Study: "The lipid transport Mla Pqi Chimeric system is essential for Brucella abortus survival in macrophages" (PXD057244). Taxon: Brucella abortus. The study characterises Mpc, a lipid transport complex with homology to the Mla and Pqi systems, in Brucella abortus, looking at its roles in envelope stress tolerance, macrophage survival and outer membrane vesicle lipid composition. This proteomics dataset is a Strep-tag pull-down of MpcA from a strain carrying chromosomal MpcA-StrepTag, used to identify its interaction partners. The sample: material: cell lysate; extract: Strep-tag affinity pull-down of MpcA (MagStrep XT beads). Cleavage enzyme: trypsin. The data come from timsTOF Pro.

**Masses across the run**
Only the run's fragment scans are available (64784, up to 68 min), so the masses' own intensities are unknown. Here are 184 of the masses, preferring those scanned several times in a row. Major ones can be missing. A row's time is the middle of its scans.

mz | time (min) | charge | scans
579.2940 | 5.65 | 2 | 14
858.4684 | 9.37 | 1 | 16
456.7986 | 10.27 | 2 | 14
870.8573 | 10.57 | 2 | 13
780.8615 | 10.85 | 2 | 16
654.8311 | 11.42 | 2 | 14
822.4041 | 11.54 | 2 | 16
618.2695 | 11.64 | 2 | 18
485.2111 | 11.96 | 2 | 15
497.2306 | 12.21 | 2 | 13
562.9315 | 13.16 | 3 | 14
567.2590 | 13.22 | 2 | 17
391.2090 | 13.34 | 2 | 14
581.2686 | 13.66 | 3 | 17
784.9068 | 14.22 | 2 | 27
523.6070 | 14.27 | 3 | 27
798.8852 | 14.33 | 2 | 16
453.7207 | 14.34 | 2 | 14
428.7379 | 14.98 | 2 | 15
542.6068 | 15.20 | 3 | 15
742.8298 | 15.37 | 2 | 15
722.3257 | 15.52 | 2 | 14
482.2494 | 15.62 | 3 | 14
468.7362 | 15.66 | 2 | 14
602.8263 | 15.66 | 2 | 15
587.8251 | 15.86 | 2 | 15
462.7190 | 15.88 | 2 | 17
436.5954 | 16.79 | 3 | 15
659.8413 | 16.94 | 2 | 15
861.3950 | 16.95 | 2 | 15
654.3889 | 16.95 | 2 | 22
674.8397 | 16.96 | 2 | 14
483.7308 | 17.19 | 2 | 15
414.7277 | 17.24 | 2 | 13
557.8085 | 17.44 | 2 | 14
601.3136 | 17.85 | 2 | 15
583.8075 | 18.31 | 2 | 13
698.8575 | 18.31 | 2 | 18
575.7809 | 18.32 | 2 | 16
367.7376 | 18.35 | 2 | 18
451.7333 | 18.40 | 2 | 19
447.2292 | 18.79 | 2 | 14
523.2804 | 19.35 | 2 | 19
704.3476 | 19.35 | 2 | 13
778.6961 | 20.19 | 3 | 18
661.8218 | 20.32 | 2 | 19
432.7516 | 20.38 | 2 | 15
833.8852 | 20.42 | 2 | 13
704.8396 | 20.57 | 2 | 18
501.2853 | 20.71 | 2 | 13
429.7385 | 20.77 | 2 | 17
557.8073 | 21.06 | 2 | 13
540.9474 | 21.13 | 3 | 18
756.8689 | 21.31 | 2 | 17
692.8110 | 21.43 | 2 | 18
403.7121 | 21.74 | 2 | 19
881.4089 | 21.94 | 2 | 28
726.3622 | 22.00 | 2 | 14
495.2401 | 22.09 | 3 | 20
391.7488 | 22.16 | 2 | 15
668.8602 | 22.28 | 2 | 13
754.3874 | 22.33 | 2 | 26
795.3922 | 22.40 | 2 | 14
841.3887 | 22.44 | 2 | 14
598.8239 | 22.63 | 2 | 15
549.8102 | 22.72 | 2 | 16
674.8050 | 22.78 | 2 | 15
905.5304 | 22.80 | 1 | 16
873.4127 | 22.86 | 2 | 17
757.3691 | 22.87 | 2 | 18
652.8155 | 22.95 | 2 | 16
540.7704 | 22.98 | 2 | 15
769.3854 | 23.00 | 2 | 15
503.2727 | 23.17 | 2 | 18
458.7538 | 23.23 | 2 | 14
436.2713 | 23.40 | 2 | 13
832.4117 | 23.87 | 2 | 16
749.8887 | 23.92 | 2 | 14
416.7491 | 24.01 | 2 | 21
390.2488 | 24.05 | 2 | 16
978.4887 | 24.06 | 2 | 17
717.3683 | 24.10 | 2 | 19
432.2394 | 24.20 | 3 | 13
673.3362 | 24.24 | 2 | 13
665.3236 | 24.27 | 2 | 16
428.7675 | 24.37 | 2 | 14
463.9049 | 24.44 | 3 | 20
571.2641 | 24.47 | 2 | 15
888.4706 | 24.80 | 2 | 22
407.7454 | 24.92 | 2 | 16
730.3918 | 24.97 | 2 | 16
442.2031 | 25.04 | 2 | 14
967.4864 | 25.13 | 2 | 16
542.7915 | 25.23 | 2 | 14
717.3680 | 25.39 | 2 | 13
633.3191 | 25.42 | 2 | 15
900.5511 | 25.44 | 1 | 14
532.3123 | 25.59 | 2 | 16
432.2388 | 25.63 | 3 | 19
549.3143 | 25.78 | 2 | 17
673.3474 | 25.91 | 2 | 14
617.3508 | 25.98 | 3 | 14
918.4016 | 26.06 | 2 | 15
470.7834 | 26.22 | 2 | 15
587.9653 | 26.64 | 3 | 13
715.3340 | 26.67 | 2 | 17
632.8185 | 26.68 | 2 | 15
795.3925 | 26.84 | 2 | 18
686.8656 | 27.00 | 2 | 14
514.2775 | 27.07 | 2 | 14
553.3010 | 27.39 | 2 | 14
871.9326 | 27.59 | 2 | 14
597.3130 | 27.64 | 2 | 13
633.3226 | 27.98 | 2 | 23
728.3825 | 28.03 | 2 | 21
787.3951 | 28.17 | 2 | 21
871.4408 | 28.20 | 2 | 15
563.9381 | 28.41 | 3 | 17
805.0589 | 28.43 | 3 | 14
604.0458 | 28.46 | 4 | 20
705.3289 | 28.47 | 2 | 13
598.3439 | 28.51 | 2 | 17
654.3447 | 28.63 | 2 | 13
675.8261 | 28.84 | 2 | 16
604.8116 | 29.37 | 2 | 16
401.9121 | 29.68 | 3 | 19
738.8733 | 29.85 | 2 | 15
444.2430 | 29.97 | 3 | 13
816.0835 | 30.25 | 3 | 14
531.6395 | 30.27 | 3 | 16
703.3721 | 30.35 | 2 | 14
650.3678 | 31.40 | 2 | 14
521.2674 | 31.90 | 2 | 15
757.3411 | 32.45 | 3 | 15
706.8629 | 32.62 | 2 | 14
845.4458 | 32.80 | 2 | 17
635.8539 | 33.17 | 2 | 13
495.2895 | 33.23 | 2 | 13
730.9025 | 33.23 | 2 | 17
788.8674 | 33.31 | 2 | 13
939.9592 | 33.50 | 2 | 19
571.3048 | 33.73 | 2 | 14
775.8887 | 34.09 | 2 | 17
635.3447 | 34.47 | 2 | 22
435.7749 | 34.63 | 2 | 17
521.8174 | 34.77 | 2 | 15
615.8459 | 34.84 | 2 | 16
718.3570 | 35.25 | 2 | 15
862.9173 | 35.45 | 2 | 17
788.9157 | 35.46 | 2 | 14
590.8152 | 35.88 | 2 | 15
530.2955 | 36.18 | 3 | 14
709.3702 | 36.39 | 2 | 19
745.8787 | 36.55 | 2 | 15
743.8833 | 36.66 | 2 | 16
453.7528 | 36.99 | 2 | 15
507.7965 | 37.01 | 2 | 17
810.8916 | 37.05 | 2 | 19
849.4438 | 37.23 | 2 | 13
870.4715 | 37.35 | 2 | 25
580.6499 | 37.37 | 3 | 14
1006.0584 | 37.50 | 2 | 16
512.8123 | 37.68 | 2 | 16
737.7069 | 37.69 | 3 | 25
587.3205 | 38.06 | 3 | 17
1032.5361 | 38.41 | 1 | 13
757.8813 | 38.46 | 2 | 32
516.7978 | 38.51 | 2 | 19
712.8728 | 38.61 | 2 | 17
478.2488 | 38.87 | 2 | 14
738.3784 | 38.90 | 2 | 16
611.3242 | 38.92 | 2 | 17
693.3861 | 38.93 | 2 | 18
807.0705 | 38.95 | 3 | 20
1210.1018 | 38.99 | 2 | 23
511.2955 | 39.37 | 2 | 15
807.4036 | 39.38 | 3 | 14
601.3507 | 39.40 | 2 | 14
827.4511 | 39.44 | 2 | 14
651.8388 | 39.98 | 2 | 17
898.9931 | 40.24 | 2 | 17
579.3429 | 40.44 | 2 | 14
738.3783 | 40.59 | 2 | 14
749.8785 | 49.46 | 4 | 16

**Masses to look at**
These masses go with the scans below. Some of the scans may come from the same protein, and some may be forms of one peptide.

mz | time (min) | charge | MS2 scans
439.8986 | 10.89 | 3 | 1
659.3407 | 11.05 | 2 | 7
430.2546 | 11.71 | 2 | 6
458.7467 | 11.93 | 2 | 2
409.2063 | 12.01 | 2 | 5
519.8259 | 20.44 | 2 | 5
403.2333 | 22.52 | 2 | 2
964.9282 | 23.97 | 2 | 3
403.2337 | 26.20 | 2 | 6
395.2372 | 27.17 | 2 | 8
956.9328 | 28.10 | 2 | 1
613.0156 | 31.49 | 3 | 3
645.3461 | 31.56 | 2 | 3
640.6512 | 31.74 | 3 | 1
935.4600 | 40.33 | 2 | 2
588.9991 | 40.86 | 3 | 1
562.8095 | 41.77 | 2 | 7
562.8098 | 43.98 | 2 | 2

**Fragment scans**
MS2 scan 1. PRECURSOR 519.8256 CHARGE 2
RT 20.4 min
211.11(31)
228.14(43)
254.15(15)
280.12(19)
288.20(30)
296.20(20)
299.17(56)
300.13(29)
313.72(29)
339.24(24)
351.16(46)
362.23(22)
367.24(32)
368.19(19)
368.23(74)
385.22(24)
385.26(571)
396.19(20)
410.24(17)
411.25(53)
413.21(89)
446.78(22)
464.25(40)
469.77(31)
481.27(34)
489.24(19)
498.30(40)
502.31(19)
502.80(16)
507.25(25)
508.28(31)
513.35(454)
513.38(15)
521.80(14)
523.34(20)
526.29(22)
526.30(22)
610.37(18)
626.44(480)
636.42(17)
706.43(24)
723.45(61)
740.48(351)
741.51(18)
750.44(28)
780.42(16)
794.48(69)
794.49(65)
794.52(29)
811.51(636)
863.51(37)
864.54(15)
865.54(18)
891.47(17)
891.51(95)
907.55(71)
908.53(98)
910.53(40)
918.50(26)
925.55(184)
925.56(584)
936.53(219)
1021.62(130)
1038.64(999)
Interpretation: LNANLKPLR, probability 99%
Protein: Corrinoid adenosyltransferase (BruAb1_1951, Q57AS9)
Annotation:
b2-NH3: 211.11
b2: 228.14
y2: 288.20
b3: 299.17
y5++: 313.72
LKP internal: 339.24
y6-NH3++: 362.23
y3-H2O: 367.24
y3-NH3: 368.23
a4: 385.22
y3: 385.26
b4-NH3: 396.19
b4: 413.21
a5: 498.30
y4: 513.35
b5: 526.30
y5: 626.44
y6-NH3: 723.45
y6: 740.48
y7-NH3: 794.49
y7: 811.51
b8: 864.54
y8-NH3: 908.53
y8: 925.56
p: 1038.64

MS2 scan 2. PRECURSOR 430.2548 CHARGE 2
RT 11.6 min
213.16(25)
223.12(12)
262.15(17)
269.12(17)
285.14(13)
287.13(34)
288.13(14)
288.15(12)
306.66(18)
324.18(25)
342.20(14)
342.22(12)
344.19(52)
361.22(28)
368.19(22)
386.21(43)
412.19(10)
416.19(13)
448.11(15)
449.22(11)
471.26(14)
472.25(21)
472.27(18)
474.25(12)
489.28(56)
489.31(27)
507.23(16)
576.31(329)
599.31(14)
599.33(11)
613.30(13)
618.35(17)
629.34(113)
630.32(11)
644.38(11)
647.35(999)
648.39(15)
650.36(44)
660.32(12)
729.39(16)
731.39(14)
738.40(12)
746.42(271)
Interpretation: IVASQVSR, probability 99%
Protein: Corrinoid adenosyltransferase (BruAb1_1951, Q57AS9)
Annotation:
b2: 213.16
y2: 262.15
ASQ-H2O internal: 269.12
ASQ internal: 287.13
y6++: 324.18
y3: 361.22
VASQ internal: 386.21
y4-NH3: 472.25
y4: 489.28
y5: 576.31
y6-H2O: 629.34
y6-NH3: 630.32
y6: 647.35
y7-NH3: 729.39
y7: 746.42

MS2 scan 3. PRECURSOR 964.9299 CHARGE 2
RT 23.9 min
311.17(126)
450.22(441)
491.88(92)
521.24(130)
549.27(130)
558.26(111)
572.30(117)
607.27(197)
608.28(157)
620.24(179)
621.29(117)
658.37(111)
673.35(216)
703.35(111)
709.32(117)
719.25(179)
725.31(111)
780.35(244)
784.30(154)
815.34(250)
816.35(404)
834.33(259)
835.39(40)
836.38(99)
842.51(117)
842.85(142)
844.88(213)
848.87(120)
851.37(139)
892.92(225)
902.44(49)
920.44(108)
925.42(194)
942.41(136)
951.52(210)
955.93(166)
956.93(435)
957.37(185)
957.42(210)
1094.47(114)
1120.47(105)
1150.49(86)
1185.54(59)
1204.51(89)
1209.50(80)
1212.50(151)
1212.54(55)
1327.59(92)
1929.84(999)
Interpretation: VEAYGTVDEANAC[+57.0215]VGM[+15.9949]AR, probability 90%
Protein: Corrinoid adenosyltransferase (BruAb1_1951, Q57AS9)
Annotation:
y4: 450.22
y5: 549.27
b6: 621.29
y6: 709.32
y14-NH3++: 725.31
y7: 780.35
y15++: 815.34
b8: 835.39
p-H2O++: 955.93
y10: 1094.47
y11: 1209.50

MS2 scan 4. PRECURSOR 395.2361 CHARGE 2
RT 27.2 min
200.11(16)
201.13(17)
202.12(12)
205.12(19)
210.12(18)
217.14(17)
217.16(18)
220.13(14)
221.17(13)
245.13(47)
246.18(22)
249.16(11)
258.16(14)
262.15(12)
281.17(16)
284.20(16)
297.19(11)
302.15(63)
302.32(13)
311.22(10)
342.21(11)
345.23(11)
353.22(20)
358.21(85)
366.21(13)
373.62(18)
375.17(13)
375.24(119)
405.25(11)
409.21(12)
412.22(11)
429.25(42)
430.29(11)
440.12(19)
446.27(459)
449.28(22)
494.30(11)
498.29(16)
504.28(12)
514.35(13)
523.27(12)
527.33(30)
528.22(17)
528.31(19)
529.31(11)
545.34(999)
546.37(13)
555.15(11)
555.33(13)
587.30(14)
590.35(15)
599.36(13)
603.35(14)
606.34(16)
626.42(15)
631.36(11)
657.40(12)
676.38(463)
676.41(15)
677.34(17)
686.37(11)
Interpretation: LMVALSR, probability 99%
Protein: Corrinoid adenosyltransferase (BruAb1_1951, Q57AS9)
Annotation:
b2: 245.13
y2: 262.15
MVA internal: 302.15
y3-NH3: 358.21
y3: 375.24
y4-NH3: 429.25
y4: 446.27
y5-H2O: 527.33
b5: 528.31
y5: 545.34
y6: 676.38

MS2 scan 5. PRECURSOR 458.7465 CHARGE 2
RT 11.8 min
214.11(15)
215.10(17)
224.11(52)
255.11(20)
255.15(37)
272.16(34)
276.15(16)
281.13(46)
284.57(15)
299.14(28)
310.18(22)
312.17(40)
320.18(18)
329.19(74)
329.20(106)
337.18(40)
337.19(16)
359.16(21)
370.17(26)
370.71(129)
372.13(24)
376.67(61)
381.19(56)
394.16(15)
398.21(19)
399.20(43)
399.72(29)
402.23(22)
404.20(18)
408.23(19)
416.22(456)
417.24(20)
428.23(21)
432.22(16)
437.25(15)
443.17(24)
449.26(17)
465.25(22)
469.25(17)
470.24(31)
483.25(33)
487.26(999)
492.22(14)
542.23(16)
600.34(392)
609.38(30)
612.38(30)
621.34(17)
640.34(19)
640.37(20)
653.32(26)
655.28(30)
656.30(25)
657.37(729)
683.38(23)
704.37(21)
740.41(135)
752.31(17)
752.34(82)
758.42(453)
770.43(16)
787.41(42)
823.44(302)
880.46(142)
Interpretation: GTTGLASGPR, probability 99%
Protein: Corrinoid adenosyltransferase (BruAb1_1951, Q57AS9)
Annotation:
y2-NH3: 255.15
TGL internal: 272.16
b4-H2O: 299.14
y3-NH3: 312.17
y7-H2O++: 320.18
y7++: 329.19
y3: 329.20
y8-H2O++: 370.71
y4-H2O: 398.21
y4-NH3: 399.20
y4: 416.22
y5-H2O: 469.25
y5-NH3: 470.24
b6-H2O: 483.25
y5: 487.26
y6: 600.34
y7-NH3: 640.34
y7: 657.37
y8-H2O: 740.41
y8: 758.42

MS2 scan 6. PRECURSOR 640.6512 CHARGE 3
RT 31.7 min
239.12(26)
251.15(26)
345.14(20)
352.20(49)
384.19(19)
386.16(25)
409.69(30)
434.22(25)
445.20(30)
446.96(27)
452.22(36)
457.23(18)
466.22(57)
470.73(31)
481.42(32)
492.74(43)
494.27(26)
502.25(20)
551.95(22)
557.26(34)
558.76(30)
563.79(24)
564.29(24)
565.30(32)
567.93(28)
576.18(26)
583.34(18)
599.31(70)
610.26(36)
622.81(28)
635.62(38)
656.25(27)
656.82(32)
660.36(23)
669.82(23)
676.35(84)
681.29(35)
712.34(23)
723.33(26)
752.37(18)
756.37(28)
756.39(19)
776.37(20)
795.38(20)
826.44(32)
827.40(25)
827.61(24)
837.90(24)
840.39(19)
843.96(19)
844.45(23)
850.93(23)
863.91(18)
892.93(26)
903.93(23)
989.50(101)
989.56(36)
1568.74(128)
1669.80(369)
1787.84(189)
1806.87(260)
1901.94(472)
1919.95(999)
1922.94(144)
Interpretation: IHTGAQDAHAEIDAMLAR, probability 99%
Protein: Corrinoid adenosyltransferase (BruAb1_1951, Q57AS9)
Annotation:
b2: 251.15
b3: 352.20
b9-H2O++: 457.23
b9++: 466.22
b10-H2O++: 492.74
b11-H2O++: 557.26
y10++: 563.79
y10++ isotope: 564.29
y11++: 599.31
b12++: 622.81
y12++: 656.82
y6: 676.35
y13-NH3++: 712.34
b7: 723.33
y14++: 756.37
b8-H2O: 776.37
b16++: 837.90
y17++: 903.93
y9: 989.50
y15: 1568.74
y16: 1669.80
y17: 1806.87
p: 1919.95

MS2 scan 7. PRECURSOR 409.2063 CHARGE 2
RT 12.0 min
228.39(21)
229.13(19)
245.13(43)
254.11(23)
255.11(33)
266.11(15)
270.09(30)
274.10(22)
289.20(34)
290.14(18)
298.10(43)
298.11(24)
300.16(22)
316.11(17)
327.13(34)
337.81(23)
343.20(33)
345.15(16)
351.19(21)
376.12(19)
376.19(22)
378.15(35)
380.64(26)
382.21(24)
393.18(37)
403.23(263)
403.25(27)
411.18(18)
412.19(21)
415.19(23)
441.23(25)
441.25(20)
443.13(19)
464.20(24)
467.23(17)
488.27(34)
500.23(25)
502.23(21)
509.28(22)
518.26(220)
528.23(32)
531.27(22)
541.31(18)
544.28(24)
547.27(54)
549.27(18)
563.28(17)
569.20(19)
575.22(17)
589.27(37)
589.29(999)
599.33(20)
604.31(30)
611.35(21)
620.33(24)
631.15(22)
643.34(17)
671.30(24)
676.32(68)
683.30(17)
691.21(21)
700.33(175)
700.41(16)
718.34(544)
Interpretation: VEADIDR, probability 99%
Protein: Corrinoid adenosyltransferase (BruAb1_1951, Q57AS9)
Annotation:
y2: 290.14
b3: 300.16
EAD internal: 316.11
y3: 403.23
b4: 415.19
y4: 518.26
y5: 589.29
y6-H2O: 700.33
y6: 718.34

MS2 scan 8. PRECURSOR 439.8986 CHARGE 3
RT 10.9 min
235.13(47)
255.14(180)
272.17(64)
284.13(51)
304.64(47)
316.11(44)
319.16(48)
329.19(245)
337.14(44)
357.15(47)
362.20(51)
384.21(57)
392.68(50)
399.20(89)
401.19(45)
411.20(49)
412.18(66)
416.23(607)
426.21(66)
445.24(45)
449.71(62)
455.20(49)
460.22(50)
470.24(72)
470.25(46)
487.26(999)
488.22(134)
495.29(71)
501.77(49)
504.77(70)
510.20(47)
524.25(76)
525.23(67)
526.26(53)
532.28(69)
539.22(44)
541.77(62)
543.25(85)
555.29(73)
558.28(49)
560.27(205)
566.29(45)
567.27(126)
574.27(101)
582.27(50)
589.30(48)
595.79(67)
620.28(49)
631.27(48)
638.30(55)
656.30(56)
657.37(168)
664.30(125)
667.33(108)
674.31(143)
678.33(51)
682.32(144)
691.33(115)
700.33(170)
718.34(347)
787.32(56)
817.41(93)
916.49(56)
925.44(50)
Relative to scan 5, the neutral mass is about 401.20 Da heavier. Recurring here: scan 5's y3, y4, y5 and y7.
Interpretation: TGDKGTTGLASGPR, probability 99%
Protein: Corrinoid adenosyltransferase (BruAb1_1951, Q57AS9)
Annotation:
y5-H2O++: 235.13
y2-NH3: 255.14
y2: 272.17
y3: 329.19
y4-NH3: 399.20
y4: 416.23
y5-NH3: 470.24
y5: 487.26
b6: 560.27
y7: 657.37
b8-H2O: 700.33
b8: 718.34
y10: 916.49

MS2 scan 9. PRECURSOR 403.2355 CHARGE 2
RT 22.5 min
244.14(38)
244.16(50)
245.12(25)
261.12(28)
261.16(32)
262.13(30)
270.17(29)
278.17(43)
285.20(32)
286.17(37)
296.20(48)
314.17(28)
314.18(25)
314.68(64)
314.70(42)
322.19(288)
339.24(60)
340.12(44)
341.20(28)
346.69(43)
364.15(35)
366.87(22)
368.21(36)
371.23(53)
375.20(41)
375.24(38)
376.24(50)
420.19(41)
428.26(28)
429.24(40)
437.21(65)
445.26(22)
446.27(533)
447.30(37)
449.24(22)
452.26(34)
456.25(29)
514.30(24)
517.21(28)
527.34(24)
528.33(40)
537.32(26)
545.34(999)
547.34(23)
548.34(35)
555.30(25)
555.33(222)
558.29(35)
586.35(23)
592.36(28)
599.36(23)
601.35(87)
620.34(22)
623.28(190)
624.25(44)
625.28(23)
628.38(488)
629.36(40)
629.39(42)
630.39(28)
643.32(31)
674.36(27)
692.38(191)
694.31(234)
Against scan 4, this peptide measures about 16.00 Da heavier. Recurring here: that scan's y3, y4 and y5. Shifted by that mass: that scan's b2 to 261.12, y6 to 692.38.
Interpretation: LM[+15.9949]VALSR, probability 95%
Protein: Corrinoid adenosyltransferase (BruAb1_1951, Q57AS9)
Annotation:
y2-H2O: 244.14
y2-NH3: 245.12
b2: 261.12
b3-CH4SO: 296.20
y6++: 346.69
p-CH4SO++: 371.23
y3: 375.24
y4-H2O: 428.26
y4-NH3: 429.24
y4: 446.27
y5-H2O: 527.34
y5: 545.34
y6-CH4SO: 628.38
y6-H2O: 674.36
y6: 692.38

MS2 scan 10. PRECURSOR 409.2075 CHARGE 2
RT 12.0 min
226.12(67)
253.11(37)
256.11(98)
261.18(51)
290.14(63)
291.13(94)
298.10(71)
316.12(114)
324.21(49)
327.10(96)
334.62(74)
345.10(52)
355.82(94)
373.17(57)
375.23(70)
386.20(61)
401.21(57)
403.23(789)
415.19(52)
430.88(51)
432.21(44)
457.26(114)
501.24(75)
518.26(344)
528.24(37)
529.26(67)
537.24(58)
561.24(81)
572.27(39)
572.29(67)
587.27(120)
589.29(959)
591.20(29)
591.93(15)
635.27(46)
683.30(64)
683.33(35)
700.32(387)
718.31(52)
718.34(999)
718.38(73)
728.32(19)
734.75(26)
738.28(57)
Same precursor as scan 7 and at about the same time. Recurring here: scan 7's y2, y3, y4, y5 and y6.
Interpretation: VEADIDR, probability 99%
Protein: Corrinoid adenosyltransferase (BruAb1_1951, Q57AS9)
Annotation:
y2: 290.14
EAD-H2O internal: 298.10
EAD internal: 316.12
y3-NH3: 386.20
y3: 403.23
y4-NH3: 501.24
y4: 518.26
y5-NH3: 572.27
y5: 589.29
y6-H2O: 700.32
y6: 718.34

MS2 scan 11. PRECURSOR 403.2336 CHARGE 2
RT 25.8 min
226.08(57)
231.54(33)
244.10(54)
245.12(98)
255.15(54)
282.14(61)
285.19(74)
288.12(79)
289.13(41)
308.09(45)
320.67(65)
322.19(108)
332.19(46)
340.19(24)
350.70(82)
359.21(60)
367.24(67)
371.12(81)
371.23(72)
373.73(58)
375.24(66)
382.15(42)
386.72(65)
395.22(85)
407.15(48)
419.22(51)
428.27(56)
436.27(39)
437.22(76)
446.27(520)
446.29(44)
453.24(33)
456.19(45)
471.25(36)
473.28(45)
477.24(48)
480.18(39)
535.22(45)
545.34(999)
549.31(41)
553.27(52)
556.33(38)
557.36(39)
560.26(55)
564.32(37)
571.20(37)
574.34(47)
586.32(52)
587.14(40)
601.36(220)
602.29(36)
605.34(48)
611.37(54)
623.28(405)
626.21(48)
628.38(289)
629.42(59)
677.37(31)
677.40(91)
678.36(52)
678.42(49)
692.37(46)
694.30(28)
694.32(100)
Same precursor as scan 9, but 3 min later. Shared peaks include scan 9's y3, y4, y5 and y6.
Interpretation: LM[+15.9949]VALSR, probability 98%
Protein: Corrinoid adenosyltransferase (BruAb1_1951, Q57AS9)
Annotation:
y2-NH3: 245.12
b4-CH4SO: 367.24
p-CH4SO++: 371.23
y3: 375.24
y4-H2O: 428.27
y4: 446.27
y5: 545.34
y6-CH4SO: 628.38
y6: 692.37

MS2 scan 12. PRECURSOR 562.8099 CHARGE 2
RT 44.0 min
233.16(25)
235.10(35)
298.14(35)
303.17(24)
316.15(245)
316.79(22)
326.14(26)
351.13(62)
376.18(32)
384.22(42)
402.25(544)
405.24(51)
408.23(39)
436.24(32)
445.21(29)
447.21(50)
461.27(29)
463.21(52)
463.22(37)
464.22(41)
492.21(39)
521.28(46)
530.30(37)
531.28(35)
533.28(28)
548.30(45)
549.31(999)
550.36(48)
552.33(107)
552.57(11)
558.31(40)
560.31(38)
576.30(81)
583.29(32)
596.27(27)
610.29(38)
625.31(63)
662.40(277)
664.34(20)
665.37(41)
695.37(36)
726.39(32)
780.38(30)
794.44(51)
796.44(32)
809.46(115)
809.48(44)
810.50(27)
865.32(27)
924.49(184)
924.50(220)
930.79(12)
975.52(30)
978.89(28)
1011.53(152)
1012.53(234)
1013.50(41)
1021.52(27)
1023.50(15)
Interpretation: LSDFLFVAGR, probability 99%
Protein: Corrinoid adenosyltransferase (BruAb1_1951, Q57AS9)
Annotation:
b3-H2O: 298.14
y3: 303.17
b3: 316.15
DFL internal: 376.18
y4: 402.25
y7++: 405.24
FLF internal: 408.23
b4-H2O: 445.21
b4: 463.22
y5: 549.31
b5: 576.30
y6: 662.40
y7: 809.46
y8: 924.50
y9: 1011.53

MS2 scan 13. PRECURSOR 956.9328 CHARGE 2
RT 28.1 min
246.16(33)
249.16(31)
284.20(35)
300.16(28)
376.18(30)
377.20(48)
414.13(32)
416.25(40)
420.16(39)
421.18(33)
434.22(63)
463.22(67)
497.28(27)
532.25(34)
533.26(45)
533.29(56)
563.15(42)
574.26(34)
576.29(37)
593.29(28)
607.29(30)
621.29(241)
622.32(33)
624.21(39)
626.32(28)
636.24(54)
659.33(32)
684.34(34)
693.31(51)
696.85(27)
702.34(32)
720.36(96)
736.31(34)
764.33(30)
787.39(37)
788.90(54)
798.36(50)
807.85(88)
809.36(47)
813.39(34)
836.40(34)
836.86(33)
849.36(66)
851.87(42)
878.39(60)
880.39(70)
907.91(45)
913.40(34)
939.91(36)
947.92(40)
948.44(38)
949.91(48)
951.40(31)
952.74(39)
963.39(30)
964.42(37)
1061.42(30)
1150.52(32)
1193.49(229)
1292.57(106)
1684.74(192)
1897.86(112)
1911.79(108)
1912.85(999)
Relative to scan 3, this peptide measures about 15.99 Da lighter. Recurring here: that scan's b6. Moved by the same mass: scan 3's y4 to 434.22, y5 to 533.29, y6 to 693.31, y11 to 1193.49.
Interpretation: VEAYGTVDEANAC[+57.0215]VGMAR, probability 99%
Protein: Corrinoid adenosyltransferase (BruAb1_1951, Q57AS9)
Annotation:
y2: 246.16
b3: 300.16
y3: 377.20
y4: 434.22
b4: 463.22
y5: 533.29
a6: 593.29
b6: 621.29
y6: 693.31
b7-H2O: 702.34
b7: 720.36
y15-H2O++: 798.36
y8: 878.39
p-H2O++: 947.92
b9: 964.42
y11: 1193.49
y12: 1292.57
y16: 1684.74
p: 1912.85

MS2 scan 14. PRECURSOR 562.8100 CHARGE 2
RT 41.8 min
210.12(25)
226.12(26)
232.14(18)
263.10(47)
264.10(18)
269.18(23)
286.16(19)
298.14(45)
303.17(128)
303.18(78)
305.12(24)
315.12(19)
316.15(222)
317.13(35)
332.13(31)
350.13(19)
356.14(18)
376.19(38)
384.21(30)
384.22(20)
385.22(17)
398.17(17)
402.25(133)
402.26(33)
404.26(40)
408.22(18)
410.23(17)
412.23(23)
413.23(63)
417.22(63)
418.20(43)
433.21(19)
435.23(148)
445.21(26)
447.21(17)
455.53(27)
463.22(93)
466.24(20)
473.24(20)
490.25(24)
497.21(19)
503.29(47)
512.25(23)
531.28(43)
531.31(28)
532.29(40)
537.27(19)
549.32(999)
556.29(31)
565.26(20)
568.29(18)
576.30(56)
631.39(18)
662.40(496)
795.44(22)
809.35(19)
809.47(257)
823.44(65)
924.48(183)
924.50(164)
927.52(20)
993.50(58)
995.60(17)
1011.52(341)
Same precursor as scan 12, but 2 min earlier. The peaks in common include that scan's b5, y3, y4, y5, y6, y7, y8 and y9.
Interpretation: LSDFLFVAGR, probability 99%
Protein: Corrinoid adenosyltransferase (BruAb1_1951, Q57AS9)
Annotation:
y2: 232.14
DF internal: 263.10
y3-NH3: 286.16
b3-H2O: 298.14
y3: 303.18
b3: 316.15
SDF-H2O internal: 332.13
SDF internal: 350.13
DFL internal: 376.19
y4-NH3: 385.22
y4: 402.25
a4: 435.23
b4-H2O: 445.21
b4: 463.22
y5-NH3: 532.29
y5: 549.32
b5: 576.30
y6: 662.40
y7: 809.47
y8: 924.50
y9-H2O: 993.50
y9: 1011.52

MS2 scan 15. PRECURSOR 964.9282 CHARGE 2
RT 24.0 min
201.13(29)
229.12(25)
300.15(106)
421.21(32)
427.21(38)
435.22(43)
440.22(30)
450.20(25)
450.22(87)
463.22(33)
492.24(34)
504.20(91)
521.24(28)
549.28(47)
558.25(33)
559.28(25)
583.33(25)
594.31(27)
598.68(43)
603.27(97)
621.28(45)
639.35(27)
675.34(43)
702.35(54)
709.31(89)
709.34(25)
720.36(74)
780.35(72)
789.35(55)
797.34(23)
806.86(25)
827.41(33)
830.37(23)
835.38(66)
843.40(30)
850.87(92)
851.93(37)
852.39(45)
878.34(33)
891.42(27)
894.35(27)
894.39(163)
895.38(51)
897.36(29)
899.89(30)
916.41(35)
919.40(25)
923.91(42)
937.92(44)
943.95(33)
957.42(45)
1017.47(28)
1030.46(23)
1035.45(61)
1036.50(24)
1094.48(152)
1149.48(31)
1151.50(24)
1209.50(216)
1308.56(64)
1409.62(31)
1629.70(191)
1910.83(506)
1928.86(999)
Same precursor as scan 3 and at about the same time. Shared peaks include scan 3's b6, b8, y4, y5, y6, y7, y10 and y11.
Interpretation: VEAYGTVDEANAC[+57.0215]VGM[+15.9949]AR, probability 99%
Protein: Corrinoid adenosyltransferase (BruAb1_1951, Q57AS9)
Annotation:
b2: 229.12
b3: 300.15
YGTV internal: 421.21
a4: 435.22
y4: 450.22
b4: 463.22
y5: 549.28
b6-H2O: 603.27
b6: 621.28
b7-H2O: 702.35
y6: 709.31
b7: 720.36
y7: 780.35
b8: 835.38
y16++: 850.87
y8: 894.39
b10: 1035.45
y10: 1094.48
y11: 1209.50
y12: 1308.56
y13: 1409.62
y15: 1629.70
p: 1928.86

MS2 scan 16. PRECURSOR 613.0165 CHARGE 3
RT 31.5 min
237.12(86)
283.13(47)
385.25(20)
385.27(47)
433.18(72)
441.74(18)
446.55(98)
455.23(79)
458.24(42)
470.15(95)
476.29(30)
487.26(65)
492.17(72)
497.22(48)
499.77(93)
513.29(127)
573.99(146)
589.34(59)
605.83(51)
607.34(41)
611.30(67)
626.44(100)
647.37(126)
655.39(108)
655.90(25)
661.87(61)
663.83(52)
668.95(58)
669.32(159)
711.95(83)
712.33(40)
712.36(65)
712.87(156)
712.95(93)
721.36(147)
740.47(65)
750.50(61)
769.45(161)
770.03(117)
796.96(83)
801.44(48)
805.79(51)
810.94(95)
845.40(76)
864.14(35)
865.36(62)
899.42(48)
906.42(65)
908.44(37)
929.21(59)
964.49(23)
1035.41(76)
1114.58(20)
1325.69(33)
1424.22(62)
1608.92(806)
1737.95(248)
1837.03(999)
Compared with scan 1, this peptide measures about 798.39 Da heavier. The peaks in common include that scan's y3, y5 and y6.
Interpretation: VEADIDRLNANLKPLR, probability 90%
Protein: Corrinoid adenosyltransferase (BruAb1_1951, Q57AS9)
Annotation:
y3: 385.25
p-NH3+++: 607.34
y5: 626.44
y11++: 655.39
y6: 740.47
y13++: 769.45
y14: 1608.92
y15: 1737.95
p: 1837.03

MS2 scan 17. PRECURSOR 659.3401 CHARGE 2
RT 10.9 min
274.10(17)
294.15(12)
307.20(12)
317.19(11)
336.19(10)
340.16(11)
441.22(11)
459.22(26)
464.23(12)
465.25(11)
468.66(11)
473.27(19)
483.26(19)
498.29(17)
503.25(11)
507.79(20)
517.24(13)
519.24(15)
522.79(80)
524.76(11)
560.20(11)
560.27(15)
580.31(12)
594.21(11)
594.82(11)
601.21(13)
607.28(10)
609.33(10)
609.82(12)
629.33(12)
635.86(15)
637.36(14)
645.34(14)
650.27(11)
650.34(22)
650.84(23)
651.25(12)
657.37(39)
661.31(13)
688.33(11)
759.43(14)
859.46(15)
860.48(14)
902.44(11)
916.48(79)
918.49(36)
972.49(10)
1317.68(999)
Same neutral mass as scan 8, in a different charge state and at about the same time. Shared peaks include that scan's b6, y7 and y10.
Interpretation: TGDKGTTGLASGPR, probability 99%
Protein: Corrinoid adenosyltransferase (BruAb1_1951, Q57AS9)
Annotation:
b3: 274.10
b5: 459.22
y11++: 522.79
b6: 560.27
y12++: 580.31
p-H2O++: 650.34
p-H2O++ isotope: 650.84
y7: 657.37
b7: 661.31
y9: 859.46
b10: 902.44
y10: 916.48
p: 1317.68

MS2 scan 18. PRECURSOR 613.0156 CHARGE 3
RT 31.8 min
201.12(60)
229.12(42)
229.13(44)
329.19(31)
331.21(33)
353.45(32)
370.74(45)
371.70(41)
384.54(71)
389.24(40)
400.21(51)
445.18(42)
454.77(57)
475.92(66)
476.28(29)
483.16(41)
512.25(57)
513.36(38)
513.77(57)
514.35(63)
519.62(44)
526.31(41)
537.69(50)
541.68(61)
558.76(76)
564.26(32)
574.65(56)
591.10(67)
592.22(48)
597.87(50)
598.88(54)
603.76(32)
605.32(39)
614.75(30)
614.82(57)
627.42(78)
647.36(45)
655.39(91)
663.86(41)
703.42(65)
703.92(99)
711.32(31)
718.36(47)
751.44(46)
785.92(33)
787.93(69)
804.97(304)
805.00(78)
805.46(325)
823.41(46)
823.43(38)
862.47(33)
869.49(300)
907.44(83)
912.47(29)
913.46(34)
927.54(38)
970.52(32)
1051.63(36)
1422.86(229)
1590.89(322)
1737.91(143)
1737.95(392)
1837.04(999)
Interpretation: VEADIDRLNANLKPLR, probability 99%
Protein: Corrinoid adenosyltransferase (BruAb1_1951, Q57AS9)
Annotation:
a2: 201.12
b2: 229.12
y6++: 370.74
y8-NH3++: 454.77
b9++: 513.77
y10++: 597.87
y11++: 655.39
y12-NH3++: 703.42
y12-NH3++ isotope: 703.92
y14++: 804.97
y15++: 869.49
b8: 912.47
y12: 1422.86
y14-H2O: 1590.89
y15: 1737.95
p: 1837.04

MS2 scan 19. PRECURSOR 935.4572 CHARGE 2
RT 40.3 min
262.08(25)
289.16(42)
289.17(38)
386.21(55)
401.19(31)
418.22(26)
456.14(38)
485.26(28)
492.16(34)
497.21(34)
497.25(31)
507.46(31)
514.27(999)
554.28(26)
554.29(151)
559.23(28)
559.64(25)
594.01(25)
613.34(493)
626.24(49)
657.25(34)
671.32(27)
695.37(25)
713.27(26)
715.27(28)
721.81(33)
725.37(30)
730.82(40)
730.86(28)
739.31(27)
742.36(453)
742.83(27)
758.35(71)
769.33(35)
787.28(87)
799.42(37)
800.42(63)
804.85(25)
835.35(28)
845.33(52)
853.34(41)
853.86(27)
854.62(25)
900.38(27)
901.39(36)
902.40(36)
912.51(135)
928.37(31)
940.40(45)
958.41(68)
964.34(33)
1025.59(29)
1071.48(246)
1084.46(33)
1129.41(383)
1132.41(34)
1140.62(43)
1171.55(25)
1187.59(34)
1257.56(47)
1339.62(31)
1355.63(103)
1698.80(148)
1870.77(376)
Interpretation: AVNDN[+0.9840]GASDILWVPGANR, probability 70% / AVN[+0.9840]DNGASDILWVPGANR, probability 15%
Protein: Corrinoid adenosyltransferase (BruAb1_1951, Q57AS9)
Annotation for the first candidate:
y2: 289.17
y5-NH3: 497.25
y5: 514.27
y6: 613.34
b7-NH3: 626.24
b8-NH3: 713.27
y7: 799.42
b9: 845.33
y8: 912.51
b10-H2O: 940.40
b10: 958.41
y9: 1025.59
y10: 1140.62
b12: 1257.56
b13-NH3: 1339.62

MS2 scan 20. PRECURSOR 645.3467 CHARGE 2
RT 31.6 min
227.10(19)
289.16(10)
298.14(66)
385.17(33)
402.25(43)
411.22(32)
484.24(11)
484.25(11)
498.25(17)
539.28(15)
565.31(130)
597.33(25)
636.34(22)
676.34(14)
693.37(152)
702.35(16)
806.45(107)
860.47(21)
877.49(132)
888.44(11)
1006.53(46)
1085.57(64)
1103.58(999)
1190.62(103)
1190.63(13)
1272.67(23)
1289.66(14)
Interpretation: VSPEALQYINR, probability 99%
Protein: Corrinoid adenosyltransferase (BruAb1_1951, Q57AS9)
Annotation:
PE internal: 227.10
y2: 289.16
PEA internal: 298.14
SPEA internal: 385.17
y3: 402.25
PEAL internal: 411.22
b5: 484.24
PEALQ internal: 539.28
y4: 565.31
b6: 597.33
p-H2O++: 636.34
y5-NH3: 676.34
y5: 693.37
PEALQY internal: 702.35
y6: 806.45
y7-NH3: 860.47
y7: 877.49
y8: 1006.53
y9-H2O: 1085.57
y9: 1103.58
y10: 1190.62

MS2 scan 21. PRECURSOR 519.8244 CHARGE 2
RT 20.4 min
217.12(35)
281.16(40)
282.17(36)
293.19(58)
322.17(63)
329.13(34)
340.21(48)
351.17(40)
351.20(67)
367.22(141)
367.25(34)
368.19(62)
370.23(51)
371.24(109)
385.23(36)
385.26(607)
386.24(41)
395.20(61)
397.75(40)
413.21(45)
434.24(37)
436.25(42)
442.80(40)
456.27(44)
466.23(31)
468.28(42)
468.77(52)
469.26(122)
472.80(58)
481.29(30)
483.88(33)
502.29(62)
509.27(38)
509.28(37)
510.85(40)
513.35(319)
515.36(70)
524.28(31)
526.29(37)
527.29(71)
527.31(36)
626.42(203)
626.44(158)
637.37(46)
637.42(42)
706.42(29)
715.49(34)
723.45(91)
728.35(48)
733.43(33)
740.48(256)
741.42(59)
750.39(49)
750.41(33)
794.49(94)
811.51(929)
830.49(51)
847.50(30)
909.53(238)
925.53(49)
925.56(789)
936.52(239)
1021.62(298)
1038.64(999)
Same precursor as scan 1 and at about the same time. Recurring here: that scan's b4, b5, y3, y4, y5, y6, y7 and y8.
Interpretation: LNANLKPLR, probability 99%
Protein: Corrinoid adenosyltransferase (BruAb1_1951, Q57AS9)
Annotation:
b3-H2O: 281.16
b7-H2O++: 367.22
y3-H2O: 367.25
y3: 385.26
b4-H2O: 395.20
y7-NH3++: 397.75
b4: 413.21
b5-NH3: 509.27
y4: 513.35
b5: 526.29
y5: 626.44
b6-NH3: 637.37
y6-NH3: 723.45
b7-H2O: 733.43
y6: 740.48
y7-NH3: 794.49
y7: 811.51
b8-NH3: 847.50
y8: 925.56
p: 1038.64

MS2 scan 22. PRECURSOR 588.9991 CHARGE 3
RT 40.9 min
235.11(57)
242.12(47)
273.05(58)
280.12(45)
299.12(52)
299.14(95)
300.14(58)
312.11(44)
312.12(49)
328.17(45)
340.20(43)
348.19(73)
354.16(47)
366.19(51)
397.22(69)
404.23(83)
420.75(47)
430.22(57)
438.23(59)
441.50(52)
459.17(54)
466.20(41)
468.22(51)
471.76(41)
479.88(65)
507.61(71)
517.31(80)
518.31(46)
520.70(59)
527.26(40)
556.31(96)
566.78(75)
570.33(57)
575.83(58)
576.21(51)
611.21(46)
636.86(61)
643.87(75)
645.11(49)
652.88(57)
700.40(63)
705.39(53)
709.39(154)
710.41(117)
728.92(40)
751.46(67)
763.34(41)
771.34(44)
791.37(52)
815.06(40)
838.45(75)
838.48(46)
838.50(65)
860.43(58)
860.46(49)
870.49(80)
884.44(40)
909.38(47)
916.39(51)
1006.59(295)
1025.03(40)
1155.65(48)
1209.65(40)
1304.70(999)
Interpretation: SFILPGGSPASAALHLAR, probability 90%
Protein: Corrinoid adenosyltransferase (BruAb1_1951, Q57AS9)
Annotation:
b2: 235.11
PGGS internal: 299.14
b3: 348.19
y12++: 575.83
y14-H2O++: 643.87
y15-H2O++: 700.40
y15++: 709.39
y7: 751.46
b9-H2O: 838.45
y8: 838.50
y10: 1006.59
y14: 1304.70

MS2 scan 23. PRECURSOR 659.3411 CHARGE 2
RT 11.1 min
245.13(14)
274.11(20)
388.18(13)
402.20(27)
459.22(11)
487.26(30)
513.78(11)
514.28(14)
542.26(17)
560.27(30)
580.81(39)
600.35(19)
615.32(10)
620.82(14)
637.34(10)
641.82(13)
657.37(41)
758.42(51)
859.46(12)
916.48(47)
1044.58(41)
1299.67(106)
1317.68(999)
The same precursor as scan 17 and at about the same time. The peaks in common include that scan's b5, b6, y7, y9 and y10.
Interpretation: TGDKGTTGLASGPR, probability 99%
Protein: Corrinoid adenosyltransferase (BruAb1_1951, Q57AS9)
Annotation:
b4: 402.20
b5: 459.22
y5: 487.26
y11-H2O++: 513.78
y11-NH3++: 514.28
b6-H2O: 542.26
b6: 560.27
y6: 600.35
y7: 657.37
y8: 758.42
y9: 859.46
y10: 916.48
y11: 1044.58
p: 1317.68

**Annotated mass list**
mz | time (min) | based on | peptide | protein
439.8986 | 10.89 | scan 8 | TGDKGTTGLASGPR | Corrinoid adenosyltransferase (Q57AS9)
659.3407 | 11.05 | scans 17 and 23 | TGDKGTTGLASGPR | Corrinoid adenosyltransferase (Q57AS9)
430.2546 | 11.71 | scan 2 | IVASQVSR | Corrinoid adenosyltransferase (Q57AS9)
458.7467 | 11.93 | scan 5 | GTTGLASGPR | Corrinoid adenosyltransferase (Q57AS9)
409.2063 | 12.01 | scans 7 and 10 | VEADIDR | Corrinoid adenosyltransferase (Q57AS9)
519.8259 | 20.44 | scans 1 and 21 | LNANLKPLR | Corrinoid adenosyltransferase (Q57AS9)
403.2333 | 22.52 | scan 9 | LM[+15.9949]VALSR | Corrinoid adenosyltransferase (Q57AS9)
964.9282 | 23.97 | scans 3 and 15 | VEAYGTVDEANAC[+57.0215]VGM[+15.9949]AR | Corrinoid adenosyltransferase (Q57AS9)
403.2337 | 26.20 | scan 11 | LM[+15.9949]VALSR | Corrinoid adenosyltransferase (Q57AS9)
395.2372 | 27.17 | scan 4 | LMVALSR | Corrinoid adenosyltransferase (Q57AS9)
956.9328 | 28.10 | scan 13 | VEAYGTVDEANAC[+57.0215]VGMAR | Corrinoid adenosyltransferase (Q57AS9)
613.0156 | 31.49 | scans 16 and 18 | VEADIDRLNANLKPLR | Corrinoid adenosyltransferase (Q57AS9)
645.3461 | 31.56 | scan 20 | VSPEALQYINR | Corrinoid adenosyltransferase (Q57AS9)
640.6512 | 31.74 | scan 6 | IHTGAQDAHAEIDAMLAR | Corrinoid adenosyltransferase (Q57AS9)
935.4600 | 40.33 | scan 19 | AVNDN[+0.9840]GASDILWVPGANR (site uncertain) | Corrinoid adenosyltransferase (Q57AS9)
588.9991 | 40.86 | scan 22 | SFILPGGSPASAALHLAR | Corrinoid adenosyltransferase (Q57AS9)
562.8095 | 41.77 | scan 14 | LSDFLFVAGR | Corrinoid adenosyltransferase (Q57AS9)
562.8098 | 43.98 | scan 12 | LSDFLFVAGR | Corrinoid adenosyltransferase (Q57AS9)

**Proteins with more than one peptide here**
- Scans 1, 2, 3, 4, 5, 6, 7, 8, 9, 10, 11, 12, 13, 14, 15, 16, 17, 18, 19, 20, 21, 22 and 23: 13 peptides of Corrinoid adenosyltransferase (BruAb1_1951, Q57AS9). These scans cover residues 11-24, 32-67, 95-136, 145-151 and 157-195 of its 195 residues.